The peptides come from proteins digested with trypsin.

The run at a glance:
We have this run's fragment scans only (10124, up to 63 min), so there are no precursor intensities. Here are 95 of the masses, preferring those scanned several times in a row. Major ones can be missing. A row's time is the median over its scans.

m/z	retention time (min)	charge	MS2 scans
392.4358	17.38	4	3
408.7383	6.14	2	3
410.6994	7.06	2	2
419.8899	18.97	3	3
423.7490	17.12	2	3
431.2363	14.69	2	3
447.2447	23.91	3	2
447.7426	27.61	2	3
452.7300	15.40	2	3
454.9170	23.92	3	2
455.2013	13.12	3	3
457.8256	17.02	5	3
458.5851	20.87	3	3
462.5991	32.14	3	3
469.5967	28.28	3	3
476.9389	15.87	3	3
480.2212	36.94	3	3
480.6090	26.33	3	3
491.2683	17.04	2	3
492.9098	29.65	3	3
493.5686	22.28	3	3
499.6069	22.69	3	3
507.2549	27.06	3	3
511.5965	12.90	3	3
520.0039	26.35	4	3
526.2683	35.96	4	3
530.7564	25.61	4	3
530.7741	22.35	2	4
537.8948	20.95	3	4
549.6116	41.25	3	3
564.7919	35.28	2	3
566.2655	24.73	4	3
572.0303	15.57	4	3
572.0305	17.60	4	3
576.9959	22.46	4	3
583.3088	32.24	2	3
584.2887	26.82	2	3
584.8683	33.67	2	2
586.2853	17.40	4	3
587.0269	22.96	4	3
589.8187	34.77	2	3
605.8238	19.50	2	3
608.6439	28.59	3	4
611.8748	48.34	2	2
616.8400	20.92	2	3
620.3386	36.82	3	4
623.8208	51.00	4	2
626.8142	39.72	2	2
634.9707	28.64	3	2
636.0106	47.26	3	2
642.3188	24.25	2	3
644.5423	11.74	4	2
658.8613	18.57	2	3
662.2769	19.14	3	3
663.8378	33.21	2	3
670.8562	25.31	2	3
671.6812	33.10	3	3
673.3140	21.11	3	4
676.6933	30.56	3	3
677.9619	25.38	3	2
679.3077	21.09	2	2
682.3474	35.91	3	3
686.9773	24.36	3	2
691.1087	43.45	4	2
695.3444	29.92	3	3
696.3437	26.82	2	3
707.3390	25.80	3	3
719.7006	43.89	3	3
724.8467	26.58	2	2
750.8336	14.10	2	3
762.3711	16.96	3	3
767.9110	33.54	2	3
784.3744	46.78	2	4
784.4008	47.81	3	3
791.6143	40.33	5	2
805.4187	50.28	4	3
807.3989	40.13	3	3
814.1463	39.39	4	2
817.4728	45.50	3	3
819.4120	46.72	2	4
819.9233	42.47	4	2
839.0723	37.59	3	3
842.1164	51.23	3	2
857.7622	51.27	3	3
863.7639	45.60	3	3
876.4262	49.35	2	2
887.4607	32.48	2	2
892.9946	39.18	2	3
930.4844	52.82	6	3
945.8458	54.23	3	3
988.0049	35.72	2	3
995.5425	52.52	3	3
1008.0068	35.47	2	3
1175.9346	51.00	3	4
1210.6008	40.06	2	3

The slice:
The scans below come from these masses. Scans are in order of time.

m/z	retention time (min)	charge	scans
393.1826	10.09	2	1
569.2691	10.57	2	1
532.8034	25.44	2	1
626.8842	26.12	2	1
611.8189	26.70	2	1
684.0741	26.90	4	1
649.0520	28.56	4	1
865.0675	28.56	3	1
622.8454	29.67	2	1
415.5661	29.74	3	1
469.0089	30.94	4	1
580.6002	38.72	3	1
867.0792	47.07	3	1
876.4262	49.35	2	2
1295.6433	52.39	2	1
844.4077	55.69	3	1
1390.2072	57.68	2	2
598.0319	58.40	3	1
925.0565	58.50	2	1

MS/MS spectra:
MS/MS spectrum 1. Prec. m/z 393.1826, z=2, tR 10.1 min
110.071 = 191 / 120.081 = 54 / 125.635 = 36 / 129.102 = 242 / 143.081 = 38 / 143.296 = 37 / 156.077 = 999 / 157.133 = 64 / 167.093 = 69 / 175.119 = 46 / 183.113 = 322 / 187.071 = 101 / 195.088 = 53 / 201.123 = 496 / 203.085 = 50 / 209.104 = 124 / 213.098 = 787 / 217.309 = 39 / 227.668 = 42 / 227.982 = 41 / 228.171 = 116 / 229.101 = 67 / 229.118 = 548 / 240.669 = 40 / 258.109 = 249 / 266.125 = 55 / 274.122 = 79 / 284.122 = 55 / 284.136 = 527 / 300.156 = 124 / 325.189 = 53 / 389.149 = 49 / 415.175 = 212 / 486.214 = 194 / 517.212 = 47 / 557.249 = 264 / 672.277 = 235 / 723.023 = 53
Labelled peaks:
156.077,y1
213.098,y2
284.136,y3
415.175,y4
486.214,y5
557.249,y6
672.277,y7
229.118,b2
300.156,b3
195.088,y2-H2O
266.125,y3-H2O
201.123,a2
143.081,internal AA
187.071,internal DA
203.085,internal AM
258.109,internal DAA
274.122,internal AAM
389.149,internal DAAM
110.071,immonium H
Peptide: LDAAMAGH
Match confidence: high

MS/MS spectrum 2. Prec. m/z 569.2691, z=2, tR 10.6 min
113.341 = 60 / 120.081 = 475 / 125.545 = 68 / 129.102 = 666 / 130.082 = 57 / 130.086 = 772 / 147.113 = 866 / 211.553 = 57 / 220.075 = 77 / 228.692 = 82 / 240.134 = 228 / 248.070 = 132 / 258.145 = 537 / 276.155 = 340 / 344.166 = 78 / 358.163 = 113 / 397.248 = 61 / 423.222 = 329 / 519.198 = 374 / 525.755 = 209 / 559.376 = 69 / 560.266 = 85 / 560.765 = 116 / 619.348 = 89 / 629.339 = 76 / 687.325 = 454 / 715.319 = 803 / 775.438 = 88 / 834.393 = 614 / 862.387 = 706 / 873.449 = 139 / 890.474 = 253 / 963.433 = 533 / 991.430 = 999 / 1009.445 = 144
Labelled peaks:
147.113,y1
276.155,y2
423.222,y3
619.348,y5
775.438,y6
890.474,y7
525.755,y8^2+
248.070,b2
519.198,b4
715.319,b6
358.163,b6^2+
862.387,b7
991.430,b8
129.102,y1-H2O
130.086,y1-NH3
258.145,y2-H2O
873.449,y7-NH3
220.075,a2
687.325,a6
834.393,a7
963.433,a8
560.266,parent-H2O^2+
120.081,immonium F
560.765,parent-H2O^2+ iso1
Peptide: SC(+57.02)DRPVFEK
Match confidence: high

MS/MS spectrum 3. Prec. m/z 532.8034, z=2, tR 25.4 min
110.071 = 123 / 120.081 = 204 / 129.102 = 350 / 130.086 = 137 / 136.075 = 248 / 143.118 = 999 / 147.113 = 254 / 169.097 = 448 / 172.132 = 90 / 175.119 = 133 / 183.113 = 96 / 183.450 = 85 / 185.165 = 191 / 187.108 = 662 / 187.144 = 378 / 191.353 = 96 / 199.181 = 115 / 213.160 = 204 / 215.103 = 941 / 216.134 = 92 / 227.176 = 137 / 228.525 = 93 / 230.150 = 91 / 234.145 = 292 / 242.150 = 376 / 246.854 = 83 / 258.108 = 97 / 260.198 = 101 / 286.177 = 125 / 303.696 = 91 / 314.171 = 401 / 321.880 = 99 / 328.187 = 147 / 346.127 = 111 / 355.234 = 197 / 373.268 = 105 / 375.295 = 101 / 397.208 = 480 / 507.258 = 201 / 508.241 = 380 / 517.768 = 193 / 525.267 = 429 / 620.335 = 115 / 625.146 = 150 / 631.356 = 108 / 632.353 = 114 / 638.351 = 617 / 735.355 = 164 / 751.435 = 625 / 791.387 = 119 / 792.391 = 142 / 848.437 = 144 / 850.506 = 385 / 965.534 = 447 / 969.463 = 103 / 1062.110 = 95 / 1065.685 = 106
Labelled peaks:
147.113,y1
234.145,y2
397.208,y3
525.267,y4
638.351,y5
751.435,y6
850.506,y7
965.534,y8
215.103,b2
314.171,b3
129.102,y1-H2O
130.086,y1-NH3
216.134,y2-H2O
507.258,y4-H2O
508.241,y4-NH3
620.335,y5-H2O
187.108,a2
286.177,a3
185.165,internal VL-CO
199.181,internal LI-CO
213.160,internal VL
227.176,internal LI
242.150,internal IQ
328.187,internal DVL
355.234,internal LIQ
136.075,immonium Y
Peptide: VDVLIQYSK
Match confidence: high

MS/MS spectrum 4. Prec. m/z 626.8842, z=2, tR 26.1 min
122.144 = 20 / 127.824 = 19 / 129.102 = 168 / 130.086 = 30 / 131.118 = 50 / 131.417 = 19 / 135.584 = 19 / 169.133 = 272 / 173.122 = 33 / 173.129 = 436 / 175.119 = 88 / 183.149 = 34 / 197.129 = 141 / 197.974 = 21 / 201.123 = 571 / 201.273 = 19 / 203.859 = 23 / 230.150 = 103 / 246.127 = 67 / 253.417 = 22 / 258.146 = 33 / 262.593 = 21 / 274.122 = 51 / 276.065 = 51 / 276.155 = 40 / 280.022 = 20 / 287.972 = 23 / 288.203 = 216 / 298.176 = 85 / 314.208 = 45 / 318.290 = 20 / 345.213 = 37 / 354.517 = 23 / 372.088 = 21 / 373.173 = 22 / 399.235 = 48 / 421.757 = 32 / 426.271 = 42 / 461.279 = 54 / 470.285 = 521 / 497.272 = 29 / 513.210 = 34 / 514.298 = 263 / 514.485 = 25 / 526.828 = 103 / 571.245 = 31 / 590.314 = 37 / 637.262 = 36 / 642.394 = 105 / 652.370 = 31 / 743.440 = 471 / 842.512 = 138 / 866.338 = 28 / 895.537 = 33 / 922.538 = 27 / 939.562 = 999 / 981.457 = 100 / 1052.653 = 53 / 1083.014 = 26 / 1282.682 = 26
Labelled peaks:
175.119,y1
288.203,y2
514.298,y4
642.394,y5
743.440,y6
842.512,y7
421.757,y7^2+
939.562,y8
470.285,y8^2+
1052.653,y9
526.828,y9^2+
201.123,b2
314.208,b3
399.235,y3-H2O
497.272,y4-NH3
922.538,y8-NH3
461.279,y8-H2O^2+
173.129,a2
169.133,internal PV-CO
197.129,internal PV
230.150,internal TK
298.176,internal PVT
426.271,internal PVTK
652.370,internal PVTKPE
Peptide: SLLPVTKPEIR
Match confidence: high

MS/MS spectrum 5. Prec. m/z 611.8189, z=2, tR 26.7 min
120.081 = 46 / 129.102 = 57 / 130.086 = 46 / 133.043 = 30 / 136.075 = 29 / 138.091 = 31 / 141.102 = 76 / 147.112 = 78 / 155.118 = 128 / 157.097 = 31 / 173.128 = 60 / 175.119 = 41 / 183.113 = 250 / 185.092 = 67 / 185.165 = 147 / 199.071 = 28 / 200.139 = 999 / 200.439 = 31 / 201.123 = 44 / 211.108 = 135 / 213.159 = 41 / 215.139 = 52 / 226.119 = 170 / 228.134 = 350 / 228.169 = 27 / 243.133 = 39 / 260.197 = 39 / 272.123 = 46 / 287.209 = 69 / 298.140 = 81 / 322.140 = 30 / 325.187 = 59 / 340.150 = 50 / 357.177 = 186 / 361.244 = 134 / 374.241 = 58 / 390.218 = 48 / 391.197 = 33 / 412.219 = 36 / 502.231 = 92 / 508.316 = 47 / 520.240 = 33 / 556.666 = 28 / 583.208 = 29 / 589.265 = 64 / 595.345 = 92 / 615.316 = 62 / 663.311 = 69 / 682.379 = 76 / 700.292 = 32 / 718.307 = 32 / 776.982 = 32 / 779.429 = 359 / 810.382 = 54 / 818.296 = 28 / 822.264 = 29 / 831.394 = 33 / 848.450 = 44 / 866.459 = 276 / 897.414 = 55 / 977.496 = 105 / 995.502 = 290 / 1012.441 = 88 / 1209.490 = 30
Labelled peaks:
147.112,y1
260.197,y2
361.244,y3
508.316,y4
595.345,y5
682.379,y6
779.429,y7
390.218,y7^2+
866.459,y8
995.502,y9
228.134,b2
357.177,b3
129.102,y1-H2O
130.086,y1-NH3
848.450,y8-H2O
977.496,y9-H2O
211.108,b2-NH3
340.150,b3-NH3
200.139,a2
157.097,internal SP-CO
185.092,internal SP
215.139,internal TI
243.133,internal LE
272.123,internal SPS
322.140,internal SSF
520.240,internal PSSFT
120.081,immonium F
Peptide: NLESPSSFTIK
Match confidence: high

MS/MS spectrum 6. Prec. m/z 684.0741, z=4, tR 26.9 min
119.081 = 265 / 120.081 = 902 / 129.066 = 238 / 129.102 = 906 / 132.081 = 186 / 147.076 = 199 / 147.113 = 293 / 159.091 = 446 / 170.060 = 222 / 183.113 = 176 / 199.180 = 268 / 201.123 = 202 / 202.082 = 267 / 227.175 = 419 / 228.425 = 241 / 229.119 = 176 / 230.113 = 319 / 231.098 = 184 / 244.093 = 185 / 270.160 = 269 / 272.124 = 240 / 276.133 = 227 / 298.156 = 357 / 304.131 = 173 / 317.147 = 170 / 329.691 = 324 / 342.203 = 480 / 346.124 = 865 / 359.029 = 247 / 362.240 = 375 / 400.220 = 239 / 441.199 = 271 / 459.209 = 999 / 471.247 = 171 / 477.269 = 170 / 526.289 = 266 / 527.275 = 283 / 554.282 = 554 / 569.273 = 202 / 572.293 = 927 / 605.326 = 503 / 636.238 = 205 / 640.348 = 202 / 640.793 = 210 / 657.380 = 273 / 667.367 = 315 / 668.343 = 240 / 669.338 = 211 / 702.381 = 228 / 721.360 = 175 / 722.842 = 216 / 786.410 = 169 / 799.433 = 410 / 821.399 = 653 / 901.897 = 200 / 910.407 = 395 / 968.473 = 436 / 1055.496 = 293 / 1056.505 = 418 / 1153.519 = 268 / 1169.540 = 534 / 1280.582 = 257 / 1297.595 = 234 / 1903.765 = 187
Labelled peaks:
147.113,y1
362.240,y3
477.269,y4
605.326,y5
821.399,y7
968.473,y8
1055.496,y9
1169.540,y10
1297.595,y11
722.842,y12^2+
910.407,y16^2+
786.410,b7
129.102,y1-H2O
1280.582,y11-NH3
640.793,y11-NH3^2+
901.897,y16-NH3^2+
298.156,b2-NH3
569.273,b5-NH3
668.343,b6-NH3
272.124,internal VDG
317.147,internal TQS
400.220,internal KVDG
120.081,immonium F
159.091,immonium W
Peptide: WKVDGVTQSSSNFQNSFTDQDSKK
Match confidence: high

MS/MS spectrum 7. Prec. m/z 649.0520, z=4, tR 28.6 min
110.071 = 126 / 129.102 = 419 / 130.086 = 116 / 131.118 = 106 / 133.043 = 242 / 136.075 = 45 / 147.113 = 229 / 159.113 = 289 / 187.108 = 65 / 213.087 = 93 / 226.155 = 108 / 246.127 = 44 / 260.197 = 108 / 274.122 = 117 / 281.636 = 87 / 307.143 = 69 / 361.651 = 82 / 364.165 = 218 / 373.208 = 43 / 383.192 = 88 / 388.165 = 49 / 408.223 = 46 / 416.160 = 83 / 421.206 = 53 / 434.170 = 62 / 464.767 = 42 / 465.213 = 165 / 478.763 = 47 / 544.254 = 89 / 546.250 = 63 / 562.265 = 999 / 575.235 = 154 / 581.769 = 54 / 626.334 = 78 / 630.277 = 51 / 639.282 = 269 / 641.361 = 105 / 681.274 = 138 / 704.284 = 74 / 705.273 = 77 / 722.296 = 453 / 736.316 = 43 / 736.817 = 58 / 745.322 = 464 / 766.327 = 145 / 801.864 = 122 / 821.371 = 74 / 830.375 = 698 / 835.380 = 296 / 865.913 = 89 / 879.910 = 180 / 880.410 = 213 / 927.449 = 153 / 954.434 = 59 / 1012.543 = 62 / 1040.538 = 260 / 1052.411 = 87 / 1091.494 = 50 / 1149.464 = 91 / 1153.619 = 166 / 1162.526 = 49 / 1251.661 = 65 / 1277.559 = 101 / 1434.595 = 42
Labelled peaks:
147.113,y1
307.143,y2
364.165,y3
465.213,y4
562.265,y5
281.636,y5^2+
722.296,y6
361.651,y6^2+
835.380,y7
226.155,b2
954.434,b9
1091.494,b10
546.250,b10^2+
1162.526,b11
581.769,b11^2+
1277.559,b12
639.282,b12^2+
745.322,b14^2+
801.864,b15^2+
830.375,b16^2+
879.910,b17^2+
129.102,y1-H2O
130.086,y1-NH3
544.254,y5-H2O
704.284,y6-H2O
705.273,y6-NH3
421.206,b4-NH3
630.277,b12-H2O^2+
736.316,b14-H2O^2+
821.371,b16-H2O^2+
927.449,b18-H2O^2+
213.087,internal PD
246.127,internal C(+57.02)L-CO
274.122,internal C(+57.02)L
383.192,internal PDLG
416.160,internal C(+57.02)PTG
110.071,immonium H
133.043,immonium C(cam)
736.817,b14-H2O^2+ iso1
880.410,b17^2+ iso1
Peptide: KPPDADGC(+57.02)LHADPDLGVLC(+57.02)PTGC(+57.02)K
Match confidence: high

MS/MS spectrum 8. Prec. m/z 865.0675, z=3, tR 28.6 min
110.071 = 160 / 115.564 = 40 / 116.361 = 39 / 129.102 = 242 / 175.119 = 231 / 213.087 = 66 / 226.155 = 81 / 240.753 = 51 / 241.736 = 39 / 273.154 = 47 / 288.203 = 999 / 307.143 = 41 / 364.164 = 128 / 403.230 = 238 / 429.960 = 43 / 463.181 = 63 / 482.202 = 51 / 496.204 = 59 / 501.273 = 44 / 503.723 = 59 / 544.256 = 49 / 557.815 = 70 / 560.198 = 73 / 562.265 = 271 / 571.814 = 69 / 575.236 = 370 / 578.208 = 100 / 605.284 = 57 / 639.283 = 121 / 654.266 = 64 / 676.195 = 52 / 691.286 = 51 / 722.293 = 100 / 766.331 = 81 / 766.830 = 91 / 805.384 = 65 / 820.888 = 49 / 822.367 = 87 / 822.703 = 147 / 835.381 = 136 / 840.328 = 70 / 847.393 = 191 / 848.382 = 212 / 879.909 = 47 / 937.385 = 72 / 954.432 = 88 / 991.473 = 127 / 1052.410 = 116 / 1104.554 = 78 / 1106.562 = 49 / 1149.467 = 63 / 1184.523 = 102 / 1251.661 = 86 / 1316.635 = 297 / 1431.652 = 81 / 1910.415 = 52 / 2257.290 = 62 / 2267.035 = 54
Same neutral mass as scan 7, at another charge and at about the same time. Shared peaks include that scan's b9, b12^2+, b17^2+, y2, y3, y5, y6 and y7.
Labelled peaks:
307.143,y2
364.164,y3
562.265,y5
722.293,y6
835.381,y7
991.473,y9
1104.554,y10
1316.635,y12
1431.652,y13
1184.523,y22^2+
822.367,y23^3+
226.155,b2
954.432,b9
639.283,b12^2+
879.909,b17^2+
129.102,y1-H2O
544.256,y5-H2O
496.204,internal PPDAD
110.071,immonium H
822.703,y23^3+ iso1
Peptide: KPPDADGC(+57.02)LHADPDLGVLC(+57.02)PTGC(+57.02)K
Match confidence: fairly high

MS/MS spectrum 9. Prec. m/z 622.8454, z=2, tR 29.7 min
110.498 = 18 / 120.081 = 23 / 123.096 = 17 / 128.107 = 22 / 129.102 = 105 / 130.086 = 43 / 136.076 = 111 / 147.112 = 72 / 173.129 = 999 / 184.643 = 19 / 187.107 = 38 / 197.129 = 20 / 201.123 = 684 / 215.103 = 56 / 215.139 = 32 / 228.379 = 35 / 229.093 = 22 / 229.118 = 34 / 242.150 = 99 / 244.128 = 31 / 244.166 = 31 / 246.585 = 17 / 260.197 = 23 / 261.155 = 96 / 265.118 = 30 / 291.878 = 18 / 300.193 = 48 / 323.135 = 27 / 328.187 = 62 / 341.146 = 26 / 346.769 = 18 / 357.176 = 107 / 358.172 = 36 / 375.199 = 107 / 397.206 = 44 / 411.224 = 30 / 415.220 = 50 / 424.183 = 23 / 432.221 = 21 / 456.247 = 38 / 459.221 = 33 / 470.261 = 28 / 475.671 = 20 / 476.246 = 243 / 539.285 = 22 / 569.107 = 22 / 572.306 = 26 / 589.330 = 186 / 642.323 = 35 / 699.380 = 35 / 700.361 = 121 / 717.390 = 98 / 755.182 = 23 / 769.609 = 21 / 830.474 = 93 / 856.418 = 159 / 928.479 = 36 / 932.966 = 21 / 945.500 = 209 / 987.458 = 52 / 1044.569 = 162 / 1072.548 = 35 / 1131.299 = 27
Labelled peaks:
147.112,y1
261.155,y2
375.199,y3
476.246,y4
589.330,y5
717.390,y6
830.474,y7
945.500,y8
1044.569,y9
201.123,b2
300.193,b3
415.220,b4
129.102,y1-H2O
130.086,y1-NH3
244.128,y2-NH3
358.172,y3-NH3
459.221,y4-NH3
572.306,y5-NH3
699.380,y6-H2O
700.361,y6-NH3
928.479,y8-NH3
397.206,b4-H2O
173.129,a2
187.107,internal VD-CO
197.129,internal LT-H2O
215.103,internal VD
215.139,internal LT
229.093,internal NN
229.118,internal DL
242.150,internal LQ
328.187,internal LVD
357.176,internal DLQ
456.247,internal VDLQ
470.261,internal DLQL
Peptide: SLVDLQLTNNK
Match confidence: high

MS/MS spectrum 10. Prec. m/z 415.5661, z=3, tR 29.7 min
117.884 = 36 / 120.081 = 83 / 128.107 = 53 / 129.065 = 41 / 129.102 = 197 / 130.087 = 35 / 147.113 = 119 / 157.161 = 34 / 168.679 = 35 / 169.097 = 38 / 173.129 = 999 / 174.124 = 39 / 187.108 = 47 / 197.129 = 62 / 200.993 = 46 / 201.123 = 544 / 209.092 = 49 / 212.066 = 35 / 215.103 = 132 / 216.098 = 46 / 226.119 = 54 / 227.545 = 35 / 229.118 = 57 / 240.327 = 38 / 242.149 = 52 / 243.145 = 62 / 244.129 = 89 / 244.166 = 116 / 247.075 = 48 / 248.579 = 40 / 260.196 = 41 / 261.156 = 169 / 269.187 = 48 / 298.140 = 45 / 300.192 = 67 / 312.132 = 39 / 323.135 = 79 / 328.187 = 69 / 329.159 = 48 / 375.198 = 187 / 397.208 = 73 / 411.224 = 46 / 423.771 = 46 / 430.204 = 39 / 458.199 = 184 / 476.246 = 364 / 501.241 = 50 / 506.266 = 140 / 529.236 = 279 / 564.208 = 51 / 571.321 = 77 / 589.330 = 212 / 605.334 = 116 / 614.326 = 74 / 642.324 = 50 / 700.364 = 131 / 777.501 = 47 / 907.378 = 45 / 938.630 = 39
Same neutral mass as scan 9, in a different charge state and at about the same time. Shared peaks include that scan's b2, b3, y1, y2, y3, y4 and y5.
Labelled peaks:
147.113,y1
261.156,y2
375.198,y3
476.246,y4
589.330,y5
201.123,b2
300.192,b3
129.102,y1-H2O
130.087,y1-NH3
243.145,y2-H2O
244.129,y2-NH3
571.321,y5-H2O
700.364,y6-NH3
397.208,b4-H2O
173.129,a2
187.108,internal VD-CO
215.103,internal VD
216.098,internal TN
229.118,internal DL
242.149,internal LQ
328.187,internal LVD
Peptide: SLVDLQLTNNK
Match confidence: high
Probable co-eluting peptide: RDGEALVDMLK, charge 3, m/z 416.22; its peaks: y2 260.196, b3 329.159, b4 458.199, y4 506.266, b5 529.236, y5 605.334, b6 642.324

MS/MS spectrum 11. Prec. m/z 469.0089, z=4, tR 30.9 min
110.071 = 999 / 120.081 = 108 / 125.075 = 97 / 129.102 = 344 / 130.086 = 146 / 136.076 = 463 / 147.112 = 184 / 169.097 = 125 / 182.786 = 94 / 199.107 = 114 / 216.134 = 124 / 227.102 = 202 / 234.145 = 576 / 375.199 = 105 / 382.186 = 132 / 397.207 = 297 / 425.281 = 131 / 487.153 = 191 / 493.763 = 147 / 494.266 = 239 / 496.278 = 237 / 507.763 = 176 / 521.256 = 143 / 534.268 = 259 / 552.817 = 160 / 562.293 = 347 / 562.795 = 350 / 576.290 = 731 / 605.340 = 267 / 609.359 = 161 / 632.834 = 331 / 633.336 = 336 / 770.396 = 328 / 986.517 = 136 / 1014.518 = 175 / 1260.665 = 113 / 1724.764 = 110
Labelled peaks:
147.112,y1
234.145,y2
397.207,y3
199.107,y3^2+
496.278,y4
609.359,y5
534.268,b4
633.336,b5
770.396,b6
1014.518,b8
507.763,b8^2+
576.290,b9^2+
632.834,b10^2+
129.102,y1-H2O
130.086,y1-NH3
216.134,y2-H2O
605.340,a5
986.517,a8
382.186,internal HPF
110.071,immonium H
120.081,immonium F
136.076,immonium Y
Peptide: DRVYVHPFHLLVYSK
Match confidence: high

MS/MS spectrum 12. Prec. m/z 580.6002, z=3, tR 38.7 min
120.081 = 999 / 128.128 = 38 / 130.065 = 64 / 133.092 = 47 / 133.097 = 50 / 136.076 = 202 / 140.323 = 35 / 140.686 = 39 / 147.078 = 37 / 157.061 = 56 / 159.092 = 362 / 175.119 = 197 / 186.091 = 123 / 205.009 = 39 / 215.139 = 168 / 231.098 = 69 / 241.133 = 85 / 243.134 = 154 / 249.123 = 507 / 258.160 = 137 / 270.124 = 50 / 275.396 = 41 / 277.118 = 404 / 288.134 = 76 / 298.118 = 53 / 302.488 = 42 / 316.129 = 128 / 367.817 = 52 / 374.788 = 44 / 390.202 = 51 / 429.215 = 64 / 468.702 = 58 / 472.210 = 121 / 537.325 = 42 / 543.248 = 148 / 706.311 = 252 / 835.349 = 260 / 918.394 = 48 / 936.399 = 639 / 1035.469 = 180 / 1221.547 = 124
Labelled peaks:
175.119,y1
472.210,y3
543.248,y4
706.311,y5
835.349,y6
936.399,y7
468.702,y7^2+
1035.469,y8
1221.547,y9
277.118,b2
390.202,b3
918.394,y7-H2O
249.123,a2
215.139,internal EI-CO
231.098,internal TE
243.134,internal EI
288.134,internal EW-CO
298.118,internal EW-H2O
316.129,internal EW
429.215,internal IEW
120.081,immonium F
136.076,immonium Y
159.092,immonium W
Peptide: FEIEWVTEYAC(+57.02)HR
Match confidence: high

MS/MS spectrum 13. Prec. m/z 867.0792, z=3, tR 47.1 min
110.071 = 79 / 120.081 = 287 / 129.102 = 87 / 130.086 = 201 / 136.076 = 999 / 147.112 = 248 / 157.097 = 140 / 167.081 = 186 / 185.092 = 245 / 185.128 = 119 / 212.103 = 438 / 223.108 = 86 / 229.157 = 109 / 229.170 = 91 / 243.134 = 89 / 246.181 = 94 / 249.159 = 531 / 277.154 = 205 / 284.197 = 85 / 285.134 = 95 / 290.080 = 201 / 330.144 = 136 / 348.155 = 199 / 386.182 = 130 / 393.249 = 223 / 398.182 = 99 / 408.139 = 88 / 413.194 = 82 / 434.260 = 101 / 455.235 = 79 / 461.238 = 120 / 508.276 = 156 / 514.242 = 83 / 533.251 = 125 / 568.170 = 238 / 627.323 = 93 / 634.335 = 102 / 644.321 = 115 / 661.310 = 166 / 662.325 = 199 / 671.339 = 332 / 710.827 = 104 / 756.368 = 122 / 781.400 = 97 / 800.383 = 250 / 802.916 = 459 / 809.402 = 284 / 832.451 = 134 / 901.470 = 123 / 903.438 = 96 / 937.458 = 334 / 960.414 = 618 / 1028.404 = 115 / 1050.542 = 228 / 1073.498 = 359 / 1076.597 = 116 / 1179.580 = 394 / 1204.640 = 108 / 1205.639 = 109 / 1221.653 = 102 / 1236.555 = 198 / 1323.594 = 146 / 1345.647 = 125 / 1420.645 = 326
Labelled peaks:
147.112,y1
246.181,y2
393.249,y3
508.276,y4
671.339,y5
800.383,y6
960.414,y7
1073.498,y8
1236.555,y9
1323.594,y10
1420.645,y11
710.827,y11^2+
277.154,b2
662.325,b5
809.402,b6
937.458,b7
1050.542,b8
1179.580,b9
129.102,y1-H2O
130.086,y1-NH3
229.157,y2-NH3
644.321,b5-H2O
1345.647,b11-H2O
249.159,a2
634.335,a5
781.400,a6
157.097,internal PS-CO
167.081,internal PS-H2O
185.092,internal PS
243.134,internal LE
285.134,internal HF
290.080,internal C(+57.02)E
330.144,internal PSY-H2O
348.155,internal PSY
386.182,internal FTH
408.139,internal EYD
413.194,internal HFQ
461.238,internal PSYL
514.242,internal THFQ
533.251,internal FTHF
568.170,internal C(+57.02)EYD
110.071,immonium H
120.081,immonium F
136.076,immonium Y
Peptide: LYFTHFQLEPSYLC(+57.02)EYDFVK
Match confidence: high

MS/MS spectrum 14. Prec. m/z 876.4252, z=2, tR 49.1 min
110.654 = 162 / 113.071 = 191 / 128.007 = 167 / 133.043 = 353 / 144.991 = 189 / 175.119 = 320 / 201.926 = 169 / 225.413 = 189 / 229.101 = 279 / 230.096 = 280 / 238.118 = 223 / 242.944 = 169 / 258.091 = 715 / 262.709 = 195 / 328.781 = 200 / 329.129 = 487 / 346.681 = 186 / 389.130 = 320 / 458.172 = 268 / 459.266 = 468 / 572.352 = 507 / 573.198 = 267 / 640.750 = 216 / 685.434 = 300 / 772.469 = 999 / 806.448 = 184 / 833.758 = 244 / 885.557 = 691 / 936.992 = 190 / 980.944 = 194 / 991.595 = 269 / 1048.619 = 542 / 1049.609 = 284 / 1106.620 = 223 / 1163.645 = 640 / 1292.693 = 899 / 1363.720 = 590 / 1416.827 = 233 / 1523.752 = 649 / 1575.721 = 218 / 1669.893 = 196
Labelled peaks: no assignments
Peptide: unknown

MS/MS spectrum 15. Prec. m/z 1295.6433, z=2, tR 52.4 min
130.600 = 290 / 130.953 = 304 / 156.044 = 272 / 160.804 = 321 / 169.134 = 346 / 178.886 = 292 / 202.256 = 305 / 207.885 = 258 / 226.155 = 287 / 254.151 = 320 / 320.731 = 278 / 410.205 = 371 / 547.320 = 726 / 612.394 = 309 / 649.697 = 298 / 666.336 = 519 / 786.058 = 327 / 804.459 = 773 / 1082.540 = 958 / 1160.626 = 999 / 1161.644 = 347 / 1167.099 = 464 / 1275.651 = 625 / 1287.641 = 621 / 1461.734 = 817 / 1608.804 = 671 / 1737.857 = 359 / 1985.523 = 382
Labelled peaks:
547.320,y5
804.459,y7
1160.626,y10
1275.651,y11
1461.734,y12
1608.804,y13
1737.857,y14
1167.099,y20^2+
410.205,b4-H2O
254.151,internal GPV
Peptide: EQLGPVTQEFWDNLEKETASLR
Match confidence: fairly high

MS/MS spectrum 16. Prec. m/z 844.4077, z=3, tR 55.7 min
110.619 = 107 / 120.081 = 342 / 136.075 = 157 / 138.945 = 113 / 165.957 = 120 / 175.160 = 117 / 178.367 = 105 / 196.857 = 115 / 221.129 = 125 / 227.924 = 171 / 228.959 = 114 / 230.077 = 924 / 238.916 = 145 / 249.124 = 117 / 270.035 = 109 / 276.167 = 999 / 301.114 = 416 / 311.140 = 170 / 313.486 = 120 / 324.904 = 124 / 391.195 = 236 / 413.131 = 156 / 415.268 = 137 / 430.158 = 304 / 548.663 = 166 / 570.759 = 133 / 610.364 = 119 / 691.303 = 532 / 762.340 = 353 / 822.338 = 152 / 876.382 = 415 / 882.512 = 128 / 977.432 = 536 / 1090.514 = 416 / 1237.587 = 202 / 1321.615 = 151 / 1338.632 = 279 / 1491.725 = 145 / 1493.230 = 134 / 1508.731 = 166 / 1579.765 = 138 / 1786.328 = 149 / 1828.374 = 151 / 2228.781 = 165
Labelled peaks:
276.167,y2
391.195,y3
691.303,y6
762.340,y7
876.382,y8
977.432,y9
1090.514,y10
1237.587,y11
1338.632,y12
1508.731,y14
1579.765,y15
230.077,b2
301.114,b3
430.158,b4
1321.615,y12-NH3
413.131,b4-NH3
822.338,b7-NH3
221.129,internal TF-CO
249.124,internal TF
311.140,internal FY
120.081,immonium F
136.075,immonium Y
Peptide: DNAEVFYLAGLTFLTNANADDTR
Match confidence: high

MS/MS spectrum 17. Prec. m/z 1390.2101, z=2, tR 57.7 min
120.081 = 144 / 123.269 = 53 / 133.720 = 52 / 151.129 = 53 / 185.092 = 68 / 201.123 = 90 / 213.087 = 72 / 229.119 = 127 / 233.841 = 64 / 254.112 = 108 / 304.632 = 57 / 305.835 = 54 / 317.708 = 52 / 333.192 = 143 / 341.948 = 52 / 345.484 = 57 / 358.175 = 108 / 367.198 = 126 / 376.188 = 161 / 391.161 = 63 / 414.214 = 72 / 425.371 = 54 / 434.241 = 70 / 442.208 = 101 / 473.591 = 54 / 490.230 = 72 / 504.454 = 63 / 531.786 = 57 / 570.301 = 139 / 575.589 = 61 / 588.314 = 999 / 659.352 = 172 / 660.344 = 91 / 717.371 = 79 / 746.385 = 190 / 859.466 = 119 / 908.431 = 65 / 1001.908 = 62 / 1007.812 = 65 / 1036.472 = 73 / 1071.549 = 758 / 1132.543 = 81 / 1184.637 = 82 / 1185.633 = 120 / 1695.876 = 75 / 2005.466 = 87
Labelled peaks:
333.192,y2
434.241,y3
588.314,y5
659.352,y6
746.385,y7
859.466,y8
1071.549,y10
1184.637,y11
229.119,b2
376.188,b3
570.301,y5-H2O
358.175,b3-H2O
201.123,a2
185.092,internal PS
213.087,internal PD
391.161,internal FQD
442.208,internal PGTW
490.230,internal DNFL
120.081,immonium F
1185.633,y11 iso1
Peptide: EVFAPSSIFQDNFLIPDISAPGTWK
Match confidence: fairly high

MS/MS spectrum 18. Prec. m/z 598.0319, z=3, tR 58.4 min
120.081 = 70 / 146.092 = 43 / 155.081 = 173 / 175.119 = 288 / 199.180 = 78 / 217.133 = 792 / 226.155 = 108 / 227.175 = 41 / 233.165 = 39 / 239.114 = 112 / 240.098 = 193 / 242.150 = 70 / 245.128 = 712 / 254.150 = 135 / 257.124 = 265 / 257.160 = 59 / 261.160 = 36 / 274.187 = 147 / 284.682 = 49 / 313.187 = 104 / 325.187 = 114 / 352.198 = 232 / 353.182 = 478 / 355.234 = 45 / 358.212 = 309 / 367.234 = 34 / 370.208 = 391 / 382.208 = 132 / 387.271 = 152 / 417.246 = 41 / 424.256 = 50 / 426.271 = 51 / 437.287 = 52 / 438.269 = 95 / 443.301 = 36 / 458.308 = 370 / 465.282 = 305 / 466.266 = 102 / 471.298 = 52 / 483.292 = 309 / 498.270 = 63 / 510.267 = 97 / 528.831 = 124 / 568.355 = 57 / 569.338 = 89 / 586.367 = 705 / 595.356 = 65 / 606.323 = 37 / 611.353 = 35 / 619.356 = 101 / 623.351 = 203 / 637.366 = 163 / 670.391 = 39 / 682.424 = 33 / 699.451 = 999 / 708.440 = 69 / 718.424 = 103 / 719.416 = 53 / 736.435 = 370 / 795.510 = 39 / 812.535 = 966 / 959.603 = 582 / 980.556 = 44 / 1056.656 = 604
Labelled peaks:
175.119,y1
274.187,y2
387.271,y3
458.308,y4
586.367,y5
699.451,y6
812.535,y7
959.603,y8
1056.656,y9
528.831,y9^2+
257.124,b2
370.208,b3
483.292,b4
637.366,b6
736.435,b7
980.556,b9
257.160,y2-NH3
569.338,y5-NH3
682.424,y6-NH3
795.510,y7-NH3
239.114,b2-H2O
240.098,b2-NH3
352.198,b3-H2O
353.182,b3-NH3
465.282,b4-H2O
466.266,b4-NH3
619.356,b6-H2O
718.424,b7-H2O
708.440,a7
155.081,internal PG
199.180,internal LI-CO
217.133,internal PF-CO
227.175,internal LI
233.165,internal FL-CO
242.150,internal QL
245.128,internal PF
254.150,internal PGV
261.160,internal FL
313.187,internal LQA
355.234,internal QLI
358.212,internal PFL
367.234,internal IPGV
426.271,internal LLQA
471.298,internal PFLL
498.270,internal PGVPF
611.353,internal PGVPFL
670.391,internal PFLLQA
120.081,immonium F
Peptide: QQLIPGVPFLLQALVR
Match confidence: high

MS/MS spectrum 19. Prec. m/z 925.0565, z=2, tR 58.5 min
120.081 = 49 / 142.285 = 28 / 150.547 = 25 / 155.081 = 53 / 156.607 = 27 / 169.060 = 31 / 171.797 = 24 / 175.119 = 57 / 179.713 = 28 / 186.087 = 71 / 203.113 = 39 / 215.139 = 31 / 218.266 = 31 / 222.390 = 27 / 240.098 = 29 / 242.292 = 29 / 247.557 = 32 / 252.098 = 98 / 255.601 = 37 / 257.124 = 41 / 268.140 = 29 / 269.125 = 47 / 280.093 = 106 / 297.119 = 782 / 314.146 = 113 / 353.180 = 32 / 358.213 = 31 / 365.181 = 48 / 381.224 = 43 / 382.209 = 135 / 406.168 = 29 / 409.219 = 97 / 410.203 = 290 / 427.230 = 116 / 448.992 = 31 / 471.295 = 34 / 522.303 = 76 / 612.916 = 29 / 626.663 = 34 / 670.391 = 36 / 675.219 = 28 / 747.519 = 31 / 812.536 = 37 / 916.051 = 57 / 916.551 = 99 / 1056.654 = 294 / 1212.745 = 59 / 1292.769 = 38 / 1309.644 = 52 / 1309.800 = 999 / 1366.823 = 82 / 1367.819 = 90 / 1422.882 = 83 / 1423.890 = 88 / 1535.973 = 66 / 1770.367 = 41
Against scan 18, the neutral mass is about 57.02 Da heavier. Shared peaks include scan 18's y1, y7 and y9. Moved by the same mass: that scan's b2 to 314.146, b3 to 427.230.
Labelled peaks:
175.119,y1
812.536,y7
1056.654,y9
1212.745,y11
1309.800,y12
1422.882,y13
1535.973,y14
186.087,b1
314.146,b2
427.230,b3
1292.769,y12-NH3
297.119,b2-NH3
409.219,b3-H2O
410.203,b3-NH3
522.303,b4-H2O
916.051,parent-H2O^2+
916.551,parent-NH3^2+
155.081,internal PG
358.213,internal PFL
471.295,internal PFLL
670.391,internal PFLLQA
120.081,immonium F
1423.890,y13 iso1
Peptide: (+57.02)-QQLIPGVPFLLQALVR
Match confidence: medium

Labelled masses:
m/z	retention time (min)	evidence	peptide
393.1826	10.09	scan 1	LDAAMAGH
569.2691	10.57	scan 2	SC(+57.02)DRPVFEK
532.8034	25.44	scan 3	VDVLIQYSK
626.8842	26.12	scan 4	SLLPVTKPEIR
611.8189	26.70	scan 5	NLESPSSFTIK
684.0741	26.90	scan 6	WKVDGVTQSSSNFQNSFTDQDSKK
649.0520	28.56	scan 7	KPPDADGC(+57.02)LHADPDLGVLC(+57.02)PTGC(+57.02)K
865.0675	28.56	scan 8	KPPDADGC(+57.02)LHADPDLGVLC(+57.02)PTGC(+57.02)K
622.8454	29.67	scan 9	SLVDLQLTNNK
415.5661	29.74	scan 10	SLVDLQLTNNK
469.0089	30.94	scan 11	DRVYVHPFHLLVYSK
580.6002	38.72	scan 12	FEIEWVTEYAC(+57.02)HR
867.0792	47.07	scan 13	LYFTHFQLEPSYLC(+57.02)EYDFVK
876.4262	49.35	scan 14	unknown
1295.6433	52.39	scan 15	EQLGPVTQEFWDNLEKETASLR
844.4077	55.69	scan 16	DNAEVFYLAGLTFLTNANADDTR
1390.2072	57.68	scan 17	EVFAPSSIFQDNFLIPDISAPGTWK
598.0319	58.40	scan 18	QQLIPGVPFLLQALVR
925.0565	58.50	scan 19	(+57.02)-QQLIPGVPFLLQALVR (uncertain)